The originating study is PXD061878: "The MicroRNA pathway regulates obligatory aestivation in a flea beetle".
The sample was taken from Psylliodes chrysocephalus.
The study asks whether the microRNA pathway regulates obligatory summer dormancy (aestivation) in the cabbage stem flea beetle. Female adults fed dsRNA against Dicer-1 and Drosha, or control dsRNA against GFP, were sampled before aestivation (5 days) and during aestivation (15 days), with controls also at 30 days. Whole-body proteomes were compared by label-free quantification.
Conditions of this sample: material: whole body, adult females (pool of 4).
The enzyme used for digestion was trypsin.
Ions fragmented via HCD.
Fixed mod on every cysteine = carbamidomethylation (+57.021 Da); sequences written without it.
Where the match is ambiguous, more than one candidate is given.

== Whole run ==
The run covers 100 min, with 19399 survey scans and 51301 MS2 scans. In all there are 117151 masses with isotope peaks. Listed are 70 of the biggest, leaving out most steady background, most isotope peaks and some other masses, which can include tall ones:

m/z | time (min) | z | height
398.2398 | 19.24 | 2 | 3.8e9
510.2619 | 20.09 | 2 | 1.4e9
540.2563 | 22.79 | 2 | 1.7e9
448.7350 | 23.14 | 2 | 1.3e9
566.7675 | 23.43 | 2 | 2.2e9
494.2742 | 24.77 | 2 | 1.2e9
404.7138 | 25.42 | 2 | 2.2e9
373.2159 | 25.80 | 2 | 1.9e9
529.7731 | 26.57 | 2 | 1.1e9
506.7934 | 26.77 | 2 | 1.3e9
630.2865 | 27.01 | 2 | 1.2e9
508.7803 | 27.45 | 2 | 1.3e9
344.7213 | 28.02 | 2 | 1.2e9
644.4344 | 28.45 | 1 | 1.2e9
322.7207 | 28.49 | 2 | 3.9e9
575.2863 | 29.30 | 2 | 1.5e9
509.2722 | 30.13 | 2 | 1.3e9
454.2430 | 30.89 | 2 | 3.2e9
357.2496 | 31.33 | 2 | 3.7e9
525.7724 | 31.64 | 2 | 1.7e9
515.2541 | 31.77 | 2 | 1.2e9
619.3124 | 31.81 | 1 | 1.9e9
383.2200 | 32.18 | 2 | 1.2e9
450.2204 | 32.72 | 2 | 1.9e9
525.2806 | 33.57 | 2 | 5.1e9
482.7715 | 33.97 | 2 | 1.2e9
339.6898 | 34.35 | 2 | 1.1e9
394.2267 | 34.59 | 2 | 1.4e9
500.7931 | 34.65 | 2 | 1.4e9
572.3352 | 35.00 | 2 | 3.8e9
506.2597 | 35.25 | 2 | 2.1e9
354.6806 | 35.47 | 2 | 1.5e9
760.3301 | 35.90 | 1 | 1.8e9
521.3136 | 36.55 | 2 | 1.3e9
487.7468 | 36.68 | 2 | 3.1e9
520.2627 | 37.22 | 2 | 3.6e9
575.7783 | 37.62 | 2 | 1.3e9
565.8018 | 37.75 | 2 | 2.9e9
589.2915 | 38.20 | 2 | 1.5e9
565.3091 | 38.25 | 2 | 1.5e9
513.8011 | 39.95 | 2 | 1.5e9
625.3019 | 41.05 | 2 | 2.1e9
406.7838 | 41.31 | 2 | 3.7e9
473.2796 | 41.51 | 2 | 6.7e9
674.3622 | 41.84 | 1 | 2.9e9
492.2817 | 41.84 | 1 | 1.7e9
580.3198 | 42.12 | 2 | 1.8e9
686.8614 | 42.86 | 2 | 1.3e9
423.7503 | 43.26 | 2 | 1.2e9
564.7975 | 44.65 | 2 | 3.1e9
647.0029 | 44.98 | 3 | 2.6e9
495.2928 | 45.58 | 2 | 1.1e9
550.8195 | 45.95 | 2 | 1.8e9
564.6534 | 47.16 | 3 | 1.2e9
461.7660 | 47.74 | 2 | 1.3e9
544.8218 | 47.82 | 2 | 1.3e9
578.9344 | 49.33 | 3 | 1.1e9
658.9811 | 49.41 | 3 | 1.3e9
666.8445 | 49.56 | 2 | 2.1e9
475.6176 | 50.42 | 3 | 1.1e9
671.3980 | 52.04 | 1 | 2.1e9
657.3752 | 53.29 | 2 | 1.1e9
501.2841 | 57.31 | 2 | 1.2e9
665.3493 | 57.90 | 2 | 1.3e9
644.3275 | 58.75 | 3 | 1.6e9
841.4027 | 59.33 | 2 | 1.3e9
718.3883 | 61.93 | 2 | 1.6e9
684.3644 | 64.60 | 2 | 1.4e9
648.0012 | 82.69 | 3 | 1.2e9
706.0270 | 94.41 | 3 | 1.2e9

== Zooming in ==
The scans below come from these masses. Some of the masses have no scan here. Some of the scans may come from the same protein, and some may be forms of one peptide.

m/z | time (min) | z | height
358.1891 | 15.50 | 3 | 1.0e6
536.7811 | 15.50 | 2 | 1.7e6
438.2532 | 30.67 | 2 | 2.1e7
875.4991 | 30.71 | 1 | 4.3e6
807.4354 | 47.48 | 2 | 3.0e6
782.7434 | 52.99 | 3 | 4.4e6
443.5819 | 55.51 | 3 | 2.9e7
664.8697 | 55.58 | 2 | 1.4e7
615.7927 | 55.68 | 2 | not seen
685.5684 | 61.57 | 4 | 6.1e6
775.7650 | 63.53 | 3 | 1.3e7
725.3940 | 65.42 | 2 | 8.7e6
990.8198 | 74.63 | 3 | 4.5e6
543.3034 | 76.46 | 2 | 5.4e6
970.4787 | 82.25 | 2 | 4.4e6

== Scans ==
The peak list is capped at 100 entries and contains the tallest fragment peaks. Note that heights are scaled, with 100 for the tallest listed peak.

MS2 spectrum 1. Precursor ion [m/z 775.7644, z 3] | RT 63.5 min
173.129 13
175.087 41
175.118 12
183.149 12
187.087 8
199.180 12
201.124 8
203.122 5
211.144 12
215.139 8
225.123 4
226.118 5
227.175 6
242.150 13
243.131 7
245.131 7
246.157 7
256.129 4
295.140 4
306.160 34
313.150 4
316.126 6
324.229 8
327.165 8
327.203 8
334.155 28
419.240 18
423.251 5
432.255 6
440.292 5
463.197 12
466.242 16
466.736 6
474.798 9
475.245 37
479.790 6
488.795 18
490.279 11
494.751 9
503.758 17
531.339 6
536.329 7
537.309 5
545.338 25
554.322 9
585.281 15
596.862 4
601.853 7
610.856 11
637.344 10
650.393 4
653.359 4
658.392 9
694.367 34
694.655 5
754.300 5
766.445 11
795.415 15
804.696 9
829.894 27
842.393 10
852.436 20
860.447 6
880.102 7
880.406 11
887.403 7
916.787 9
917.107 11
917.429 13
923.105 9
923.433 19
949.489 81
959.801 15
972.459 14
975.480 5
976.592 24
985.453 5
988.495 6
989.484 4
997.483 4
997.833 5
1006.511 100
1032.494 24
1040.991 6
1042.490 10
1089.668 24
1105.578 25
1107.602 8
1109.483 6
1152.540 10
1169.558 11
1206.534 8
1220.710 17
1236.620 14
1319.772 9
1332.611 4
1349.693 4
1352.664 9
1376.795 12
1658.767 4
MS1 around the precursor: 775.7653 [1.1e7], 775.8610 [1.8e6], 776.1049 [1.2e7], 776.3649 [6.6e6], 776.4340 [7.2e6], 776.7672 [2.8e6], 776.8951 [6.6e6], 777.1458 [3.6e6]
Annotation: 1006.511 [y10], 949.489 [y9], 475.245 [y9²⁺], 694.367 [y6], 1105.578 [y11], 545.338 [b10²⁺], 1089.668 [b10], 976.592 [b9], 852.436 [y8], 488.795 [b9²⁺], 419.240 [y3], 1220.710 [b11], 503.758 [y10²⁺], 466.242 [y9-H2O²⁺], 795.415 [y7], 1236.620 [y12], 199.180 [II-CO internal], 211.144 [b2], 183.149 [a2], 1376.795 [b13], 175.118 [y1], 610.856 [b11²⁺], 766.445 [b7], 490.279 [y4], 637.344 [y5], 494.751 [y10-H2O²⁺], 1319.772 [b12], 327.165 [PQT internal], 324.229 [PII internal], 327.203 [PTK internal], 536.329 [b10-H2O²⁺], 245.131 [IM internal], 601.853 [b11-H2O²⁺], 479.790 [b9-H2O²⁺], 988.495 [y10-H2O], 432.255 [b8²⁺], 227.175 [II internal], 466.736 [y9-NH3²⁺], 226.118 [PQ internal], 423.251 [b8-H2O²⁺], 256.129 [PGT internal], 653.359 [PTKPQT internal], 989.484 [y10-NH3], 1349.693 [y13], 313.150 [GPGT internal]
Proposed peptide: LPTKPQTPIIMVGPGTGFAPFR
Match confidence: confident, 99%
Source protein: NADPH--cytochrome P450 reductase (PSYICH_LOCUS1634, A0A9P0CGC0)

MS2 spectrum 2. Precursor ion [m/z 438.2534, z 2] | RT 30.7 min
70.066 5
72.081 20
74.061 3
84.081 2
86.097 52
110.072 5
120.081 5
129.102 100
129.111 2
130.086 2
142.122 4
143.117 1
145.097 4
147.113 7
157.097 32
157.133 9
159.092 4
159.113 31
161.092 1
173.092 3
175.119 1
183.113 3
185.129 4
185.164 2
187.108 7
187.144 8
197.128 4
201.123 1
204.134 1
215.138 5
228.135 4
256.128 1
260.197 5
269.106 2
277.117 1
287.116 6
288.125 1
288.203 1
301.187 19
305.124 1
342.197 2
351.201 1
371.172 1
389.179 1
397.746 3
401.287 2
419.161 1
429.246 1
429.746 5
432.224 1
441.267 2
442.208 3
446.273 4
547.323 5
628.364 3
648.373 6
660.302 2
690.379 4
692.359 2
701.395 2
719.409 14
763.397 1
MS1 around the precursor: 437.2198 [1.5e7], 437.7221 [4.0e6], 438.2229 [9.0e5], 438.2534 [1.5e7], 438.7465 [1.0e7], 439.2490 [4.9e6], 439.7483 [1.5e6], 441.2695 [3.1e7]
Annotation: 129.102 [a2], 86.097 [Imm-L/I], 157.097 [b2], 72.081 [Imm-V], 719.409 [y6], 147.113 [y1], 648.373 [y5], 260.197 [y2], 547.323 [y4], 228.135 [b3], 145.097 [AT-CO internal], 159.092 [Imm-W], 446.273 [y3], 173.092 [AT internal], 74.061 [Imm-T], 130.086 [y1-NH3], 701.395 [y6-H2O], 84.081 [Imm-K-NH3], 351.201 [y6-H2O²⁺], 429.246 [p-H2O²⁺], 371.172 [TTW-H2O internal], 389.179 [TTW internal]
Proposed peptide: GVATTWLK
Match confidence: confident, 99%
Source protein: NADPH--cytochrome P450 reductase (PSYICH_LOCUS1634, A0A9P0CGC0)

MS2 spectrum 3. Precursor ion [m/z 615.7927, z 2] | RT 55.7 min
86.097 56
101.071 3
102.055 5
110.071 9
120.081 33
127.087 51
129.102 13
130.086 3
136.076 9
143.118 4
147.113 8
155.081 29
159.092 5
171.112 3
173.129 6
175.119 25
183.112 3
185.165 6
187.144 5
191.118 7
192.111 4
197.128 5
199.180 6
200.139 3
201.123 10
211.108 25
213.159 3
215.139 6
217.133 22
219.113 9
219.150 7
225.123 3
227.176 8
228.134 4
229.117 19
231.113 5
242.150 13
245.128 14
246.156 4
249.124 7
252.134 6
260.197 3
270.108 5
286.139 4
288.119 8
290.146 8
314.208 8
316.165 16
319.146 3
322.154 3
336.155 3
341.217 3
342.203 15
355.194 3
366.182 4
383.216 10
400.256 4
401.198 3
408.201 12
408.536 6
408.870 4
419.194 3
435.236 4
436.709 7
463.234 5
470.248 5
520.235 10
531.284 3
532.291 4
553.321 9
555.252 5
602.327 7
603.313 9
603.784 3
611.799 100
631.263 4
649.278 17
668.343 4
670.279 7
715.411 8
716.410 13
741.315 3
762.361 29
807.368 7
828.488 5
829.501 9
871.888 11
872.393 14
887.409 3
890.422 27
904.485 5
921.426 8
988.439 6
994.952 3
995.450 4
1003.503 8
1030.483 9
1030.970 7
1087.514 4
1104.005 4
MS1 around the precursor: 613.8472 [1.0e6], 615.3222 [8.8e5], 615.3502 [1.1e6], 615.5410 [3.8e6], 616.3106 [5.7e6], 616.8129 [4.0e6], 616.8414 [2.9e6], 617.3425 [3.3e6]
Annotation: none
Proposed peptide: unknown

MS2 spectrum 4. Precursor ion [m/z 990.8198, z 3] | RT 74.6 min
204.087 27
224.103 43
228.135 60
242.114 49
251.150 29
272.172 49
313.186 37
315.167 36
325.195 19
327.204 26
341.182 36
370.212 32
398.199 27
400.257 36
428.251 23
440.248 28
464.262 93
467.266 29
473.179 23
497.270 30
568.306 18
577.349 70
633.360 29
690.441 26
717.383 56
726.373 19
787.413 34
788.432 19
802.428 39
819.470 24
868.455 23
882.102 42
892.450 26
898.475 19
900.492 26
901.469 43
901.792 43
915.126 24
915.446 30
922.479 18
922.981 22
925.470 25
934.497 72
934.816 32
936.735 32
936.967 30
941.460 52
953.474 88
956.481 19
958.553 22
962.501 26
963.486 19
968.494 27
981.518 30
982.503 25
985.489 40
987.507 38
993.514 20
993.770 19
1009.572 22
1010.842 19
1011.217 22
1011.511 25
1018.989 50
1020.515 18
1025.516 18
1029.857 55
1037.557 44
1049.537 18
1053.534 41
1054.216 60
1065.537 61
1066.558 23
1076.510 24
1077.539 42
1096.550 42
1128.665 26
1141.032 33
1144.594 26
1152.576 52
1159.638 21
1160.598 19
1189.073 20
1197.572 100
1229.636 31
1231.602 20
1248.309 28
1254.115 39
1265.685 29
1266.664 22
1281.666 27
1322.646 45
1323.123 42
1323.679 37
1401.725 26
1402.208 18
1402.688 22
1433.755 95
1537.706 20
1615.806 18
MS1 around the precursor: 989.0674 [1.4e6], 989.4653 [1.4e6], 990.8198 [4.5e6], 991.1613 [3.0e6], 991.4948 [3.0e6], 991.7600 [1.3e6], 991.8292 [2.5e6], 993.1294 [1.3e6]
Annotation: 1197.572 [y20²⁺], 1433.755 [y12], 464.262 [b4], 953.474 [y16²⁺], 934.497 [b8], 577.349 [b5], 1065.537 [b9], 228.135 [b2], 717.383 [y12²⁺], 1152.576 [y9], 1018.989 [y17²⁺], 272.172 [y2], 1322.646 [y22²⁺], 1037.557 [y8], 1254.115 [y21²⁺], 787.413 [y6], 1141.032 [y19²⁺], 1265.685 [y10], 1144.594 [b10-H2O], 690.441 [b6], 327.204 [b3], 900.492 [y7], 819.470 [b7], 1076.510 [y18²⁺], 473.179 [PSCQ internal], 1189.073 [y20-NH3²⁺], 1231.602 [b11-H2O], 1537.706 [b13], 1020.515 [y8-NH3]
Proposed peptide: NIVHILEDMPSCQPALDHLCELLPR
Match confidence: probable, 90%
Source protein: NADPH--cytochrome P450 reductase (PSYICH_LOCUS1634, A0A9P0CGC0)

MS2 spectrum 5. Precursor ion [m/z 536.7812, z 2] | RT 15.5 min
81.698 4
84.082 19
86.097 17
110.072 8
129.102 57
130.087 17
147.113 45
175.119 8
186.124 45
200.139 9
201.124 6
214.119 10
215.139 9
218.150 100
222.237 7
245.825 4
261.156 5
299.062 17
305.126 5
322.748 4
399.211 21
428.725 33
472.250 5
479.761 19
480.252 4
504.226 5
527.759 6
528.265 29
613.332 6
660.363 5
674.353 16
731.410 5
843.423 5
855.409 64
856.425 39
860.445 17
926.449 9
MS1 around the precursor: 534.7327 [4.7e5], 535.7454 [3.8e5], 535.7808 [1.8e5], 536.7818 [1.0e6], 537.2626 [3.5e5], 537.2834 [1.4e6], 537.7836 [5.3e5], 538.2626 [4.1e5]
Annotation: 218.150 [y2], 855.409 [b7], 129.102 [y1-H2O], 147.113 [y1], 528.265 [p-NH3²⁺], 399.211 [b3], 479.761 [y8²⁺], 84.082 [Imm-K-NH3], 130.087 [y1-NH3], 674.353 [y6], 926.449 [b8], 200.139 [y2-H2O], 201.124 [y2-NH3], 480.252 [y4]
Proposed peptide: NQRPPFDAK
Match confidence: confident, 98%
Source protein: NADPH--cytochrome P450 reductase (PSYICH_LOCUS1634, A0A9P0CGC0)

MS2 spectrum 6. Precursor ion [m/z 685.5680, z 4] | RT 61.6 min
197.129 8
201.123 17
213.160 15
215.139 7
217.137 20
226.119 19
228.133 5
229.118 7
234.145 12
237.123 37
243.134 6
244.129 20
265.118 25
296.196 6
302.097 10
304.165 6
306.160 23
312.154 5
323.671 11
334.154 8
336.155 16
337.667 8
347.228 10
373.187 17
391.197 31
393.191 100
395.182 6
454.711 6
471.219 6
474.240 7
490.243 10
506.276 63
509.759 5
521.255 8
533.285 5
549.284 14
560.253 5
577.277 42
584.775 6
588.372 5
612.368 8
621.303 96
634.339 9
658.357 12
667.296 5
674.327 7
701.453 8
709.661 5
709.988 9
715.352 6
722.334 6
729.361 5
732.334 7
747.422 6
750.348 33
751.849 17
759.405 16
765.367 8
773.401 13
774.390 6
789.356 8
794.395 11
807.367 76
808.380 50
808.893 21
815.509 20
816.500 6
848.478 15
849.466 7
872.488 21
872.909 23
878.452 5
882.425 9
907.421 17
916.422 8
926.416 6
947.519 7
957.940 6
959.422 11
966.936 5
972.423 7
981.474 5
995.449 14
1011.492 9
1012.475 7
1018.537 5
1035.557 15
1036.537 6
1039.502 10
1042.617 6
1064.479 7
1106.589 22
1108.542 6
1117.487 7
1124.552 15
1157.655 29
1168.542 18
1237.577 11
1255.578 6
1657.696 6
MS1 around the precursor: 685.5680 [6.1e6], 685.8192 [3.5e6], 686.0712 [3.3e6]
Annotation: 393.191 [y3], 621.303 [y5], 807.367 [y7], 506.276 [y4], 808.380 [b13²⁺], 577.277 [b4], 750.348 [y6], 391.197 [b3], 306.160 [y2], 872.909 [b14²⁺], 244.129 [b2], 226.119 [b2-H2O], 373.187 [b3-H2O], 907.421 [b15-H2O²⁺], 751.849 [b12²⁺], 995.449 [y9], 549.284 [a4], 773.401 [b6], 1237.577 [y11], 302.097 [GED internal], 334.154 [FW internal], 197.129 [PV internal], 789.356 [y7-H2O], 337.667 [b5²⁺], 916.422 [b15²⁺], 229.118 [DI internal], 732.334 [y6-H2O], 1117.487 [b19²⁺], 215.139 [IE-CO internal], 674.327 [b5], 957.940 [b16-H2O²⁺], 454.711 [y8²⁺], 296.196 [PVV internal], 395.182 [y7-H2O²⁺], 243.134 [IE internal], 560.253 [b4-NH3], 966.936 [b16²⁺]
Proposed peptide: DKFWPVVCEHFGIESTGEDISMR
Match confidence: confident, 99%
Source protein: NADPH--cytochrome P450 reductase (PSYICH_LOCUS1634, A0A9P0CGC0)
Probably co-isolated: TVHPMAQLSAAVTILSAESK, 3+, precursor 685.37. Ions: 201.123 [b2], 234.145 [y2], 521.255 [y5], 634.339 [y6], 747.422 [y7], 765.367 [b7], 848.478 [y8], 878.452 [b8]

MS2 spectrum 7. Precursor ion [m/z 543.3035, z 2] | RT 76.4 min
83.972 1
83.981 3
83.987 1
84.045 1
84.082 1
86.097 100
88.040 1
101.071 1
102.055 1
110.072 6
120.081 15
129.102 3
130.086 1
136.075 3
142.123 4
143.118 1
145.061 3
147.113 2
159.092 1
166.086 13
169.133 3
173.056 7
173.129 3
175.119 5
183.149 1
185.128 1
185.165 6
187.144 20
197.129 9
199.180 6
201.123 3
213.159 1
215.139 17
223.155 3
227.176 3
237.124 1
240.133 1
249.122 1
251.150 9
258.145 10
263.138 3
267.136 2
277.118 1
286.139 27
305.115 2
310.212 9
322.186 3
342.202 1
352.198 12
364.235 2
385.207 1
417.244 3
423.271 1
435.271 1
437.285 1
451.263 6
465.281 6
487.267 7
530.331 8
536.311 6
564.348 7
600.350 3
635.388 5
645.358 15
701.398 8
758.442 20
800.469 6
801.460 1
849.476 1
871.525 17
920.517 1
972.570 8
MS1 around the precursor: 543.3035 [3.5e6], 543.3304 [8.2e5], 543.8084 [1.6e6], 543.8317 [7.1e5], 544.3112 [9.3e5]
Annotation: 86.097 [Imm-L/I], 286.139 [b3], 187.144 [TL-CO internal], 215.139 [TL internal], 120.081 [Imm-F], 166.086 [y1], 352.198 [TLH internal], 258.145 [a3], 251.150 [LH internal], 197.129 [TL-H2O internal], 701.398 [y6], 487.267 [y4], 173.056 [b2], 451.263 [VTLH internal], 465.281 [TLHL internal], 800.469 [y7], 110.072 [Imm-H], 185.165 [LV-CO internal], 201.123 [VT internal], 322.186 [HLA internal], 173.129 [VT-CO internal], 145.061 [a2], 600.350 [y5], 223.155 [LH-CO internal], 364.235 [LHL internal], 213.159 [LV internal], 342.202 [y6-H2O²⁺], 88.040 [a1], 185.128 [LA internal], 237.124 [y2], 385.207 [b4], 920.517 [b9], 849.476 [b8], 435.271 [LHLA internal]
Proposed peptide: DGLVTLHLAF
Match confidence: confident, 99%
Source protein: NADPH--cytochrome P450 reductase (PSYICH_LOCUS1634, A0A9P0CGC0)

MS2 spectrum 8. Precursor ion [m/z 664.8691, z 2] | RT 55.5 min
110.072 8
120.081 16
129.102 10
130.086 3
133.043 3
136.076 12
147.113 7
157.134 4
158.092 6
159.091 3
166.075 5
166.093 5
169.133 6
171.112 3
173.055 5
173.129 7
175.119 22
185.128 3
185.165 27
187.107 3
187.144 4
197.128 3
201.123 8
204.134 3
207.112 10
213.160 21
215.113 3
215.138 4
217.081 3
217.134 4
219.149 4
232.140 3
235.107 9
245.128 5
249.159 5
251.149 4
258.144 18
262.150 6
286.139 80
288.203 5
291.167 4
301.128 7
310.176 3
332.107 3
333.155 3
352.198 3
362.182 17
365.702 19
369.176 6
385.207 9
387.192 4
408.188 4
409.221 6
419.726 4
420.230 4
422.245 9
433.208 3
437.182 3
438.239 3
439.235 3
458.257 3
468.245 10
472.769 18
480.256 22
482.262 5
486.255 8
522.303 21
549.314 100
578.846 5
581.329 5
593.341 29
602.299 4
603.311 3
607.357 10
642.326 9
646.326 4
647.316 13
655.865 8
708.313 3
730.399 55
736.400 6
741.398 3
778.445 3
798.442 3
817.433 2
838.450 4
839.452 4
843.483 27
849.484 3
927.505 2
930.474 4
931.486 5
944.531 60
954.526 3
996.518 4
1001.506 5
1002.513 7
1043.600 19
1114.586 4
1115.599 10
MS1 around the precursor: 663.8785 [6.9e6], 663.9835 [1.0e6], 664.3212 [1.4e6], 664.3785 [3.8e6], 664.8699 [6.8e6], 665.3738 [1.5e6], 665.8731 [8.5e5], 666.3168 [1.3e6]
Against scan 7, the neutral mass is about 243.13 Da heavier. The peaks in common include scan 7's b2, b3, b4 and b8. Moved by the same mass: that scan's y1 to 409.221 (y3 here), y2 to 480.256 (y4 here), y4 to 730.399 (y6 here), y5 to 843.483 (y7 here), y6 to 944.531 (y8 here).
Annotation: 286.139 [b3], 944.531 [y8], 730.399 [y6], 593.341 [y5], 843.483 [y7], 185.165 [LV-CO internal], 175.119 [y1], 480.256 [y4], 522.303 [y9²⁺], 213.160 [LV internal], 1043.600 [y9], 365.702 [y6²⁺], 258.144 [a3], 472.769 [y8²⁺], 120.081 [Imm-F], 607.357 [y11²⁺], 468.245 [b5-H2O], 207.112 [FS-CO internal], 385.207 [b4], 235.107 [FS internal], 422.245 [y7²⁺], 655.865 [p-H2O²⁺], 486.255 [b5], 110.072 [Imm-H], 201.123 [VT internal], 173.129 [VT-CO internal], 409.221 [y3], 262.150 [y2], 736.400 [b7], 158.092 [y1-NH3], 173.055 [b2], 245.128 [y2-NH3], 578.846 [y10²⁺], 581.329 [b6-H2O], 251.149 [LH internal], 187.144 [TL-CO internal], 215.138 [TL internal], 157.134 [LA-CO internal], 185.128 [LA internal], 352.198 [TLH internal], 171.112 [GL internal], 849.484 [b8], 197.128 [TL-H2O internal], 927.505 [y8-NH3]
Proposed peptide: DGLVTLHLAFSR
Match confidence: confident, 99%
Source protein: NADPH--cytochrome P450 reductase (PSYICH_LOCUS1634, A0A9P0CGC0)

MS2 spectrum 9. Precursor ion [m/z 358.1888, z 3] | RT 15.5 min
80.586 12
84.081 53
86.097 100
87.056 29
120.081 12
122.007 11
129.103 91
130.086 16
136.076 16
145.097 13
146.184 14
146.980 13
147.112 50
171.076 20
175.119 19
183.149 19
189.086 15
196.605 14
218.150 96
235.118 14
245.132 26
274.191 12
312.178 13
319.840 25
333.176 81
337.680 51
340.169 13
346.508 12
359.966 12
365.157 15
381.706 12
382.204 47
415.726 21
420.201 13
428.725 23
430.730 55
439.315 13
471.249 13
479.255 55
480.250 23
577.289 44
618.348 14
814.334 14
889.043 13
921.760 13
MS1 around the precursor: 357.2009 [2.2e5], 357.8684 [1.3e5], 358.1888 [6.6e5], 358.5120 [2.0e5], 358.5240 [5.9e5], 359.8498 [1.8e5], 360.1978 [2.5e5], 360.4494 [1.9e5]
Same neutral mass as scan 5, at another charge and at about the same time. The peaks in common include that scan's y1, y2 and y4.
Annotation: 218.150 [y2], 129.103 [y1-H2O], 333.176 [y3], 84.081 [Imm-K-NH3], 337.680 [y6²⁺], 147.112 [y1], 577.289 [y5], 87.056 [a1], 480.250 [y4], 415.726 [y7²⁺], 130.086 [y1-NH3], 471.249 [y8-NH3²⁺], 120.081 [Imm-F]
Proposed peptide: NQRPPFDAK
Match confidence: confident, 99%
Source protein: NADPH--cytochrome P450 reductase (PSYICH_LOCUS1634, A0A9P0CGC0)

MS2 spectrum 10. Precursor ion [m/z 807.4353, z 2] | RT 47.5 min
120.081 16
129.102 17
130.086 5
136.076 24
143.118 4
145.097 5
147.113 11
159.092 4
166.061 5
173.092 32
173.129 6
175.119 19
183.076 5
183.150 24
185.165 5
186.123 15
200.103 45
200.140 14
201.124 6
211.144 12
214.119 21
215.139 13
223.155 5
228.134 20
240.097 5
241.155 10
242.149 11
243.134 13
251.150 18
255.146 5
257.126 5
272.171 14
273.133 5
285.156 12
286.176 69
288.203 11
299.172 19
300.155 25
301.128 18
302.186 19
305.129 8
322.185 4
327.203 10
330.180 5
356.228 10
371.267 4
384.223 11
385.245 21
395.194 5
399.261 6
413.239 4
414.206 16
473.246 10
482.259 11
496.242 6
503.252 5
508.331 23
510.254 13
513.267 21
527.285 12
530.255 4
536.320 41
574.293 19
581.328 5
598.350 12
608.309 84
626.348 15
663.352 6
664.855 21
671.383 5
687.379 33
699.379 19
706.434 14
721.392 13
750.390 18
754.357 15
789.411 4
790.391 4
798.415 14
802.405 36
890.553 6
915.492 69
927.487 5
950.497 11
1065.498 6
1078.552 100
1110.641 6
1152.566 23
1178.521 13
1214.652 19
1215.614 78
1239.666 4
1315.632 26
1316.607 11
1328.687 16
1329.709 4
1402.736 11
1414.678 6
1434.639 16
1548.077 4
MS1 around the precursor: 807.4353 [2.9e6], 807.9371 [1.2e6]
Annotation: 1078.552 [y9], 608.309 [y10²⁺], 1215.614 [y10], 286.176 [b3], 915.492 [y8], 536.320 [b5], 802.405 [y7], 687.379 [y6], 173.092 [b2], 136.076 [Imm-Y], 664.855 [y11²⁺], 175.119 [y1], 574.293 [y5], 699.379 [b6], 301.128 [HY internal], 251.150 [LH internal], 1328.687 [y11], 272.171 [y2], 215.139 [IT internal], 721.392 [y12²⁺], 473.246 [y4], 399.261 [b4], 671.383 [a6], 273.133 [HY-CO internal], 927.487 [b8], 255.146 [y2-NH3], 223.155 [LH-CO internal], 145.097 [a2], 371.267 [a4]
Proposed peptide: TALLHYLDITSNPR
Match confidence: confident, 99%
Source protein: NADPH--cytochrome P450 reductase (PSYICH_LOCUS1634, A0A9P0CGC0)

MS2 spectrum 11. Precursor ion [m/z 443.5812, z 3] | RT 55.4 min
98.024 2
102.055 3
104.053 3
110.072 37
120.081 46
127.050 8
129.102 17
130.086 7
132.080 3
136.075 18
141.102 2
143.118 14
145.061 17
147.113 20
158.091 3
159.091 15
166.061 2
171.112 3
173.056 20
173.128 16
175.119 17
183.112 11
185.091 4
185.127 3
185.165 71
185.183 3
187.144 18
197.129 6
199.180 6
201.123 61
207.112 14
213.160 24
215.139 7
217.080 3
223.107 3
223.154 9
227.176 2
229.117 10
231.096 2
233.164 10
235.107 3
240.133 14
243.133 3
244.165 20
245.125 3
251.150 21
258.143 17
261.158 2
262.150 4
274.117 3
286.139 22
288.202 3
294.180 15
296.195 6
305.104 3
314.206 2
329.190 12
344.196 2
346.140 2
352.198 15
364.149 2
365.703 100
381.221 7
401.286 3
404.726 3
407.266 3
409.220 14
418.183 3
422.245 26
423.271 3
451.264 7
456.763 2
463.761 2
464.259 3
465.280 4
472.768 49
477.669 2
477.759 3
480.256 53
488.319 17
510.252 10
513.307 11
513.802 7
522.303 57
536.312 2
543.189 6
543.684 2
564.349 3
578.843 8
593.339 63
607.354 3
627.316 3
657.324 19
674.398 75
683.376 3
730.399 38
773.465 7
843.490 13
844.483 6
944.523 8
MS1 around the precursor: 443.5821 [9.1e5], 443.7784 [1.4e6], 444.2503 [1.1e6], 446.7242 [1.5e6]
The same neutral mass as scan 8, at another charge and at about the same time. Shared peaks include scan 8's y6²⁺, y7, y7²⁺, y8, y8²⁺, y9²⁺, y10²⁺ and y11²⁺.
Annotation: 365.703 [y6²⁺], 593.339 [y5], 201.123 [VT internal], 522.303 [y9²⁺], 480.256 [y4], 472.768 [y8²⁺], 120.081 [Imm-F], 730.399 [y6], 110.072 [Imm-H], 422.245 [y7²⁺], 286.139 [b3], 251.150 [LH internal], 173.056 [b2], 187.144 [TL-CO internal], 145.061 [a2], 258.143 [a3], 175.119 [y1], 173.128 [VT-CO internal], 352.198 [TLH internal], 207.112 [FS-CO internal], 409.220 [y3], 143.118 [GL-CO internal], 843.490 [y7], 183.112 [VT-H2O internal], 223.154 [LH-CO internal], 578.843 [y10²⁺], 944.523 [y8], 215.139 [TL internal], 451.264 [VTLH internal], 197.129 [TL-H2O internal], 296.195 [LVT-H2O internal], 262.150 [y2], 465.280 [TLHL internal], 171.112 [GL internal], 158.091 [y1-NH3], 607.354 [y11²⁺], 185.127 [LA internal], 245.125 [y2-NH3], 235.107 [FS internal], 464.259 [y8-NH3²⁺], 463.761 [y8-H2O²⁺], 314.206 [LVT internal]
Proposed peptide: DGLVTLHLAFSR
Match confidence: confident, 99%
Source protein: NADPH--cytochrome P450 reductase (PSYICH_LOCUS1634, A0A9P0CGC0)
Probably co-isolated: LVWSLLR, 2+, precursor 443.78. Ions: 213.160 [b2], 288.202 [y2], 401.286 [y3], 488.319 [y4], 674.398 [y5], 773.465 [y6]

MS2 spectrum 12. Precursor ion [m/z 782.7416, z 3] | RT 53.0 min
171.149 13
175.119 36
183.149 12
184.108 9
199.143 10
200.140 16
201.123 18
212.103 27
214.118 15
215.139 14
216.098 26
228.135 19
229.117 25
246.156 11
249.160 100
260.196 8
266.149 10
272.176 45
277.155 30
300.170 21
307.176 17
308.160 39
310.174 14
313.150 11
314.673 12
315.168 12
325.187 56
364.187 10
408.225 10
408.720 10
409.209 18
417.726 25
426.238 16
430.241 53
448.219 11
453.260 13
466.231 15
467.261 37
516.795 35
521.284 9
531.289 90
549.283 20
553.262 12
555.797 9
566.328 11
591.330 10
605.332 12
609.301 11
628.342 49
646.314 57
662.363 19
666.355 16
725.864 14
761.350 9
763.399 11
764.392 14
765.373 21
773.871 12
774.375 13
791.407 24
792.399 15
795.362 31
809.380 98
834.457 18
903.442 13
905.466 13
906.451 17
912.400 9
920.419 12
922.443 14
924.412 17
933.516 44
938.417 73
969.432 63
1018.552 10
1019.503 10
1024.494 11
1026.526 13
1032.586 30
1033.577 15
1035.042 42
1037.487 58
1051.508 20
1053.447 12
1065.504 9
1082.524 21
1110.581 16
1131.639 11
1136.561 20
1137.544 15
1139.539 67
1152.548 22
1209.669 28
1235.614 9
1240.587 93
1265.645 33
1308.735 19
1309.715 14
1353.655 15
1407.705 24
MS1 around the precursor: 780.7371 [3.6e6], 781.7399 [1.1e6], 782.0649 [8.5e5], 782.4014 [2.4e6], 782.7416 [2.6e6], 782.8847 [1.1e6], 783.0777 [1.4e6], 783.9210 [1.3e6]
Annotation: 249.160 [a2], 809.380 [y7], 531.289 [y5], 938.417 [y8], 1037.487 [y9], 646.314 [y6], 430.241 [y4], 1035.042 [y19²⁺], 175.119 [y1], 277.155 [b2], 1209.669 [b11], 1407.705 [y13], 1136.561 [y10], 662.363 [PNTVHI internal], 1308.735 [b12], 1110.581 [b10], 1026.526 [y19-NH3²⁺], 605.332 [b11²⁺], 315.168 [NTV internal], 920.419 [y8-H2O], 609.301 [y11-H2O²⁺], 313.150 [PNT internal], 266.149 [y5²⁺], 1235.614 [y11], 555.797 [b10²⁺]
Proposed peptide: LYPNTVHITAVVVEYDTPTGR at M+1
Match confidence: confident, 99%
Source protein: NADPH--cytochrome P450 reductase (PSYICH_LOCUS1634, A0A9P0CGC0)

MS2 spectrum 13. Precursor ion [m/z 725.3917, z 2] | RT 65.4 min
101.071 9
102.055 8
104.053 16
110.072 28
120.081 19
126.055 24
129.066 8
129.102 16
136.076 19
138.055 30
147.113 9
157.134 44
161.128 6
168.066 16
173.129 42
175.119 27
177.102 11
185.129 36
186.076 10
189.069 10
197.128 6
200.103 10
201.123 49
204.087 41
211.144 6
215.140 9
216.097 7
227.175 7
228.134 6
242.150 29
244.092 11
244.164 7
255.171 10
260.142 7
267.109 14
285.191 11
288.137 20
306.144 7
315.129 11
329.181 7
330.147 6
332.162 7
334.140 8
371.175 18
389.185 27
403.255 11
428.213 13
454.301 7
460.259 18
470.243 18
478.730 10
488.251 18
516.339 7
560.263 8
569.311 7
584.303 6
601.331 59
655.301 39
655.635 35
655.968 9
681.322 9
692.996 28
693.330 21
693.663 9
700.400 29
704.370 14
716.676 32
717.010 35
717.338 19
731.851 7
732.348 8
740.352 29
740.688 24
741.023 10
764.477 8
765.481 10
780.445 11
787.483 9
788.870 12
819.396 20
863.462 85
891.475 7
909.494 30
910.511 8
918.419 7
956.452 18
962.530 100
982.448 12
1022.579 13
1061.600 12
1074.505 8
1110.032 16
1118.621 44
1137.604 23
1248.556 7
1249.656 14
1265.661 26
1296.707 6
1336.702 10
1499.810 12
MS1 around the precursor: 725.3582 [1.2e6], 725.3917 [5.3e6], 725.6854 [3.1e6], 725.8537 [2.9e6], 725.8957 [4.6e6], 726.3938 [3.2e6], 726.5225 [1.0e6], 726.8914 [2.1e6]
Annotation: 962.530 [y8], 863.462 [y7], 601.331 [y5], 201.123 [b2], 1118.621 [y10], 173.129 [a2], 700.400 [y6], 175.119 [y1], 389.185 [b4], 288.137 [MGV internal], 136.076 [Imm-Y], 470.243 [b5-H2O], 371.175 [b4-H2O], 460.259 [a5], 488.251 [b5], 104.053 [Imm-M], 1249.656 [y11], 1061.600 [y9], 332.162 [b3], 569.311 [b6-H2O], 584.303 [y5-NH3]
Proposed peptide: SLMGVVYVPLTDR
Match confidence: confident, 99%
Source protein: Protein-L-isoaspartate(D-aspartate) O-methyltransferase (PSYICH_LOCUS1285, A0A9P0CHX1)

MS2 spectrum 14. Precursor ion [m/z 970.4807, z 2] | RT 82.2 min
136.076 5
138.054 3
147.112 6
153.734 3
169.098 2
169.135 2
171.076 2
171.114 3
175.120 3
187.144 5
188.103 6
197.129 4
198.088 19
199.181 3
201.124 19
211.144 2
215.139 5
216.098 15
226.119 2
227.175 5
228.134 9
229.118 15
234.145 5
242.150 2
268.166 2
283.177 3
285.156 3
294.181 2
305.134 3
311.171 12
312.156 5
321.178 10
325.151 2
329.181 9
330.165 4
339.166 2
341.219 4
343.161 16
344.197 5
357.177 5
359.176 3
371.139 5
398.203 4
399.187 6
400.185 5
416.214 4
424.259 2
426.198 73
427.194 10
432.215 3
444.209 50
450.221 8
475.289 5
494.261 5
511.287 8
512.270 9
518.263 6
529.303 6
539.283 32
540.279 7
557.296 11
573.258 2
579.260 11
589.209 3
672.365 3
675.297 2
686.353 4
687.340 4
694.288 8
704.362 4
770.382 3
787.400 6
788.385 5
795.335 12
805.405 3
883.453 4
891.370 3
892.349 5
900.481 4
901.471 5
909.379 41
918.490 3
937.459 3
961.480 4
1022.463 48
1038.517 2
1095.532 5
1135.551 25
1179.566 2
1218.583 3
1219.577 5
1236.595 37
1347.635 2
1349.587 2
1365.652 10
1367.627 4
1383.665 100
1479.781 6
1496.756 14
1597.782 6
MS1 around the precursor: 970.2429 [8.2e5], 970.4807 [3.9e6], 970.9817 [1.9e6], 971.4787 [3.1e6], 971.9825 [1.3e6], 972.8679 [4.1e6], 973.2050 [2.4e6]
Annotation: 1383.665 [y12], 426.198 [b4-H2O], 444.209 [b4], 1022.463 [y9], 909.379 [y8], 1236.595 [y11], 539.283 [b5-H2O], 1135.551 [y10], 201.124 [a2], 198.088 [NT-H2O internal], 343.161 [b3], 216.098 [NT internal], 229.118 [b2], 1496.756 [y13], 795.335 [y7], 311.171 [LNT-H2O internal], 557.296 [b5], 579.260 [y5], 321.178 [y3], 1365.652 [y12-H2O], 228.134 [LN internal], 329.181 [LNT internal], 694.288 [y6], 450.221 [y4], 787.400 [b7-H2O], 147.112 [y1], 1597.782 [y14], 188.103 [NT-CO internal], 1219.577 [y11-NH3], 892.349 [y8-NH3], 234.145 [y2], 901.471 [b8-NH3], 215.139 [TI internal], 227.175 [LI internal], 475.289 [IFTL internal], 788.385 [b7-NH3], 187.144 [TI-CO internal], 686.353 [b6-H2O], 197.129 [TI-H2O internal], 416.214 [a4], 961.480 [p-H2O²⁺], 704.362 [b6], 900.481 [b8-H2O], 341.219 [LIN internal], 687.340 [b6-NH3], 1218.583 [y11-H2O], 891.370 [y8-H2O], 805.405 [b7], 199.181 [LI-CO internal], 918.490 [b8], 325.151 [b3-H2O]
Proposed peptide: DLNTIFTLINTDEESSK
Match confidence: confident, 99%
Source protein: NADPH--cytochrome P450 reductase (PSYICH_LOCUS1634, A0A9P0CGC0)

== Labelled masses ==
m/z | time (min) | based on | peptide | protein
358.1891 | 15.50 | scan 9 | NQRPPFDAK | NADPH--cytochrome P450 reductase (A0A9P0CGC0)
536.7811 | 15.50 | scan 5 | NQRPPFDAK | NADPH--cytochrome P450 reductase (A0A9P0CGC0)
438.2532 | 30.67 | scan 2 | GVATTWLK | NADPH--cytochrome P450 reductase (A0A9P0CGC0)
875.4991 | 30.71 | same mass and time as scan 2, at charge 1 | GVATTWLK | NADPH--cytochrome P450 reductase (A0A9P0CGC0)
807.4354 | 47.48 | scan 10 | TALLHYLDITSNPR | NADPH--cytochrome P450 reductase (A0A9P0CGC0)
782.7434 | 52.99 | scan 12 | LYPNTVHITAVVVEYDTPTGR at M+1 | NADPH--cytochrome P450 reductase (A0A9P0CGC0)
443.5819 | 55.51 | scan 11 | DGLVTLHLAFSR | NADPH--cytochrome P450 reductase (A0A9P0CGC0)
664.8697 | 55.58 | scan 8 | DGLVTLHLAFSR | NADPH--cytochrome P450 reductase (A0A9P0CGC0)
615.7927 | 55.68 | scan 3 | unknown | -
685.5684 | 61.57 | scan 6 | DKFWPVVCEHFGIESTGEDISMR | NADPH--cytochrome P450 reductase (A0A9P0CGC0)
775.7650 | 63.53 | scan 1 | LPTKPQTPIIMVGPGTGFAPFR | NADPH--cytochrome P450 reductase (A0A9P0CGC0)
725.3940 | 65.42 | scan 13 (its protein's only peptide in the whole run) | SLMGVVYVPLTDR | Protein-L-isoaspartate(D-aspartate) O-methyltransferase (A0A9P0CHX1) (rests on one peptide)
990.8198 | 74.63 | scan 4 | NIVHILEDMPSCQPALDHLCELLPR | NADPH--cytochrome P450 reductase (A0A9P0CGC0)
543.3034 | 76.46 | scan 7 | DGLVTLHLAF | NADPH--cytochrome P450 reductase (A0A9P0CGC0)
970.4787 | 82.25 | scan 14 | DLNTIFTLINTDEESSK | NADPH--cytochrome P450 reductase (A0A9P0CGC0)

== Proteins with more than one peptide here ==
- Scans 1, 2, 4, 5, 6, 7, 8, 9, 10, 11, 12 and 14: 10 peptides of NADPH--cytochrome P450 reductase (PSYICH_LOCUS1634, A0A9P0CGC0). These scans cover residues 244-266, 293-301, 363-379, 391-404, 448-472, 486-506, 510-517, 541-562 and 606-617 of its 698 residues.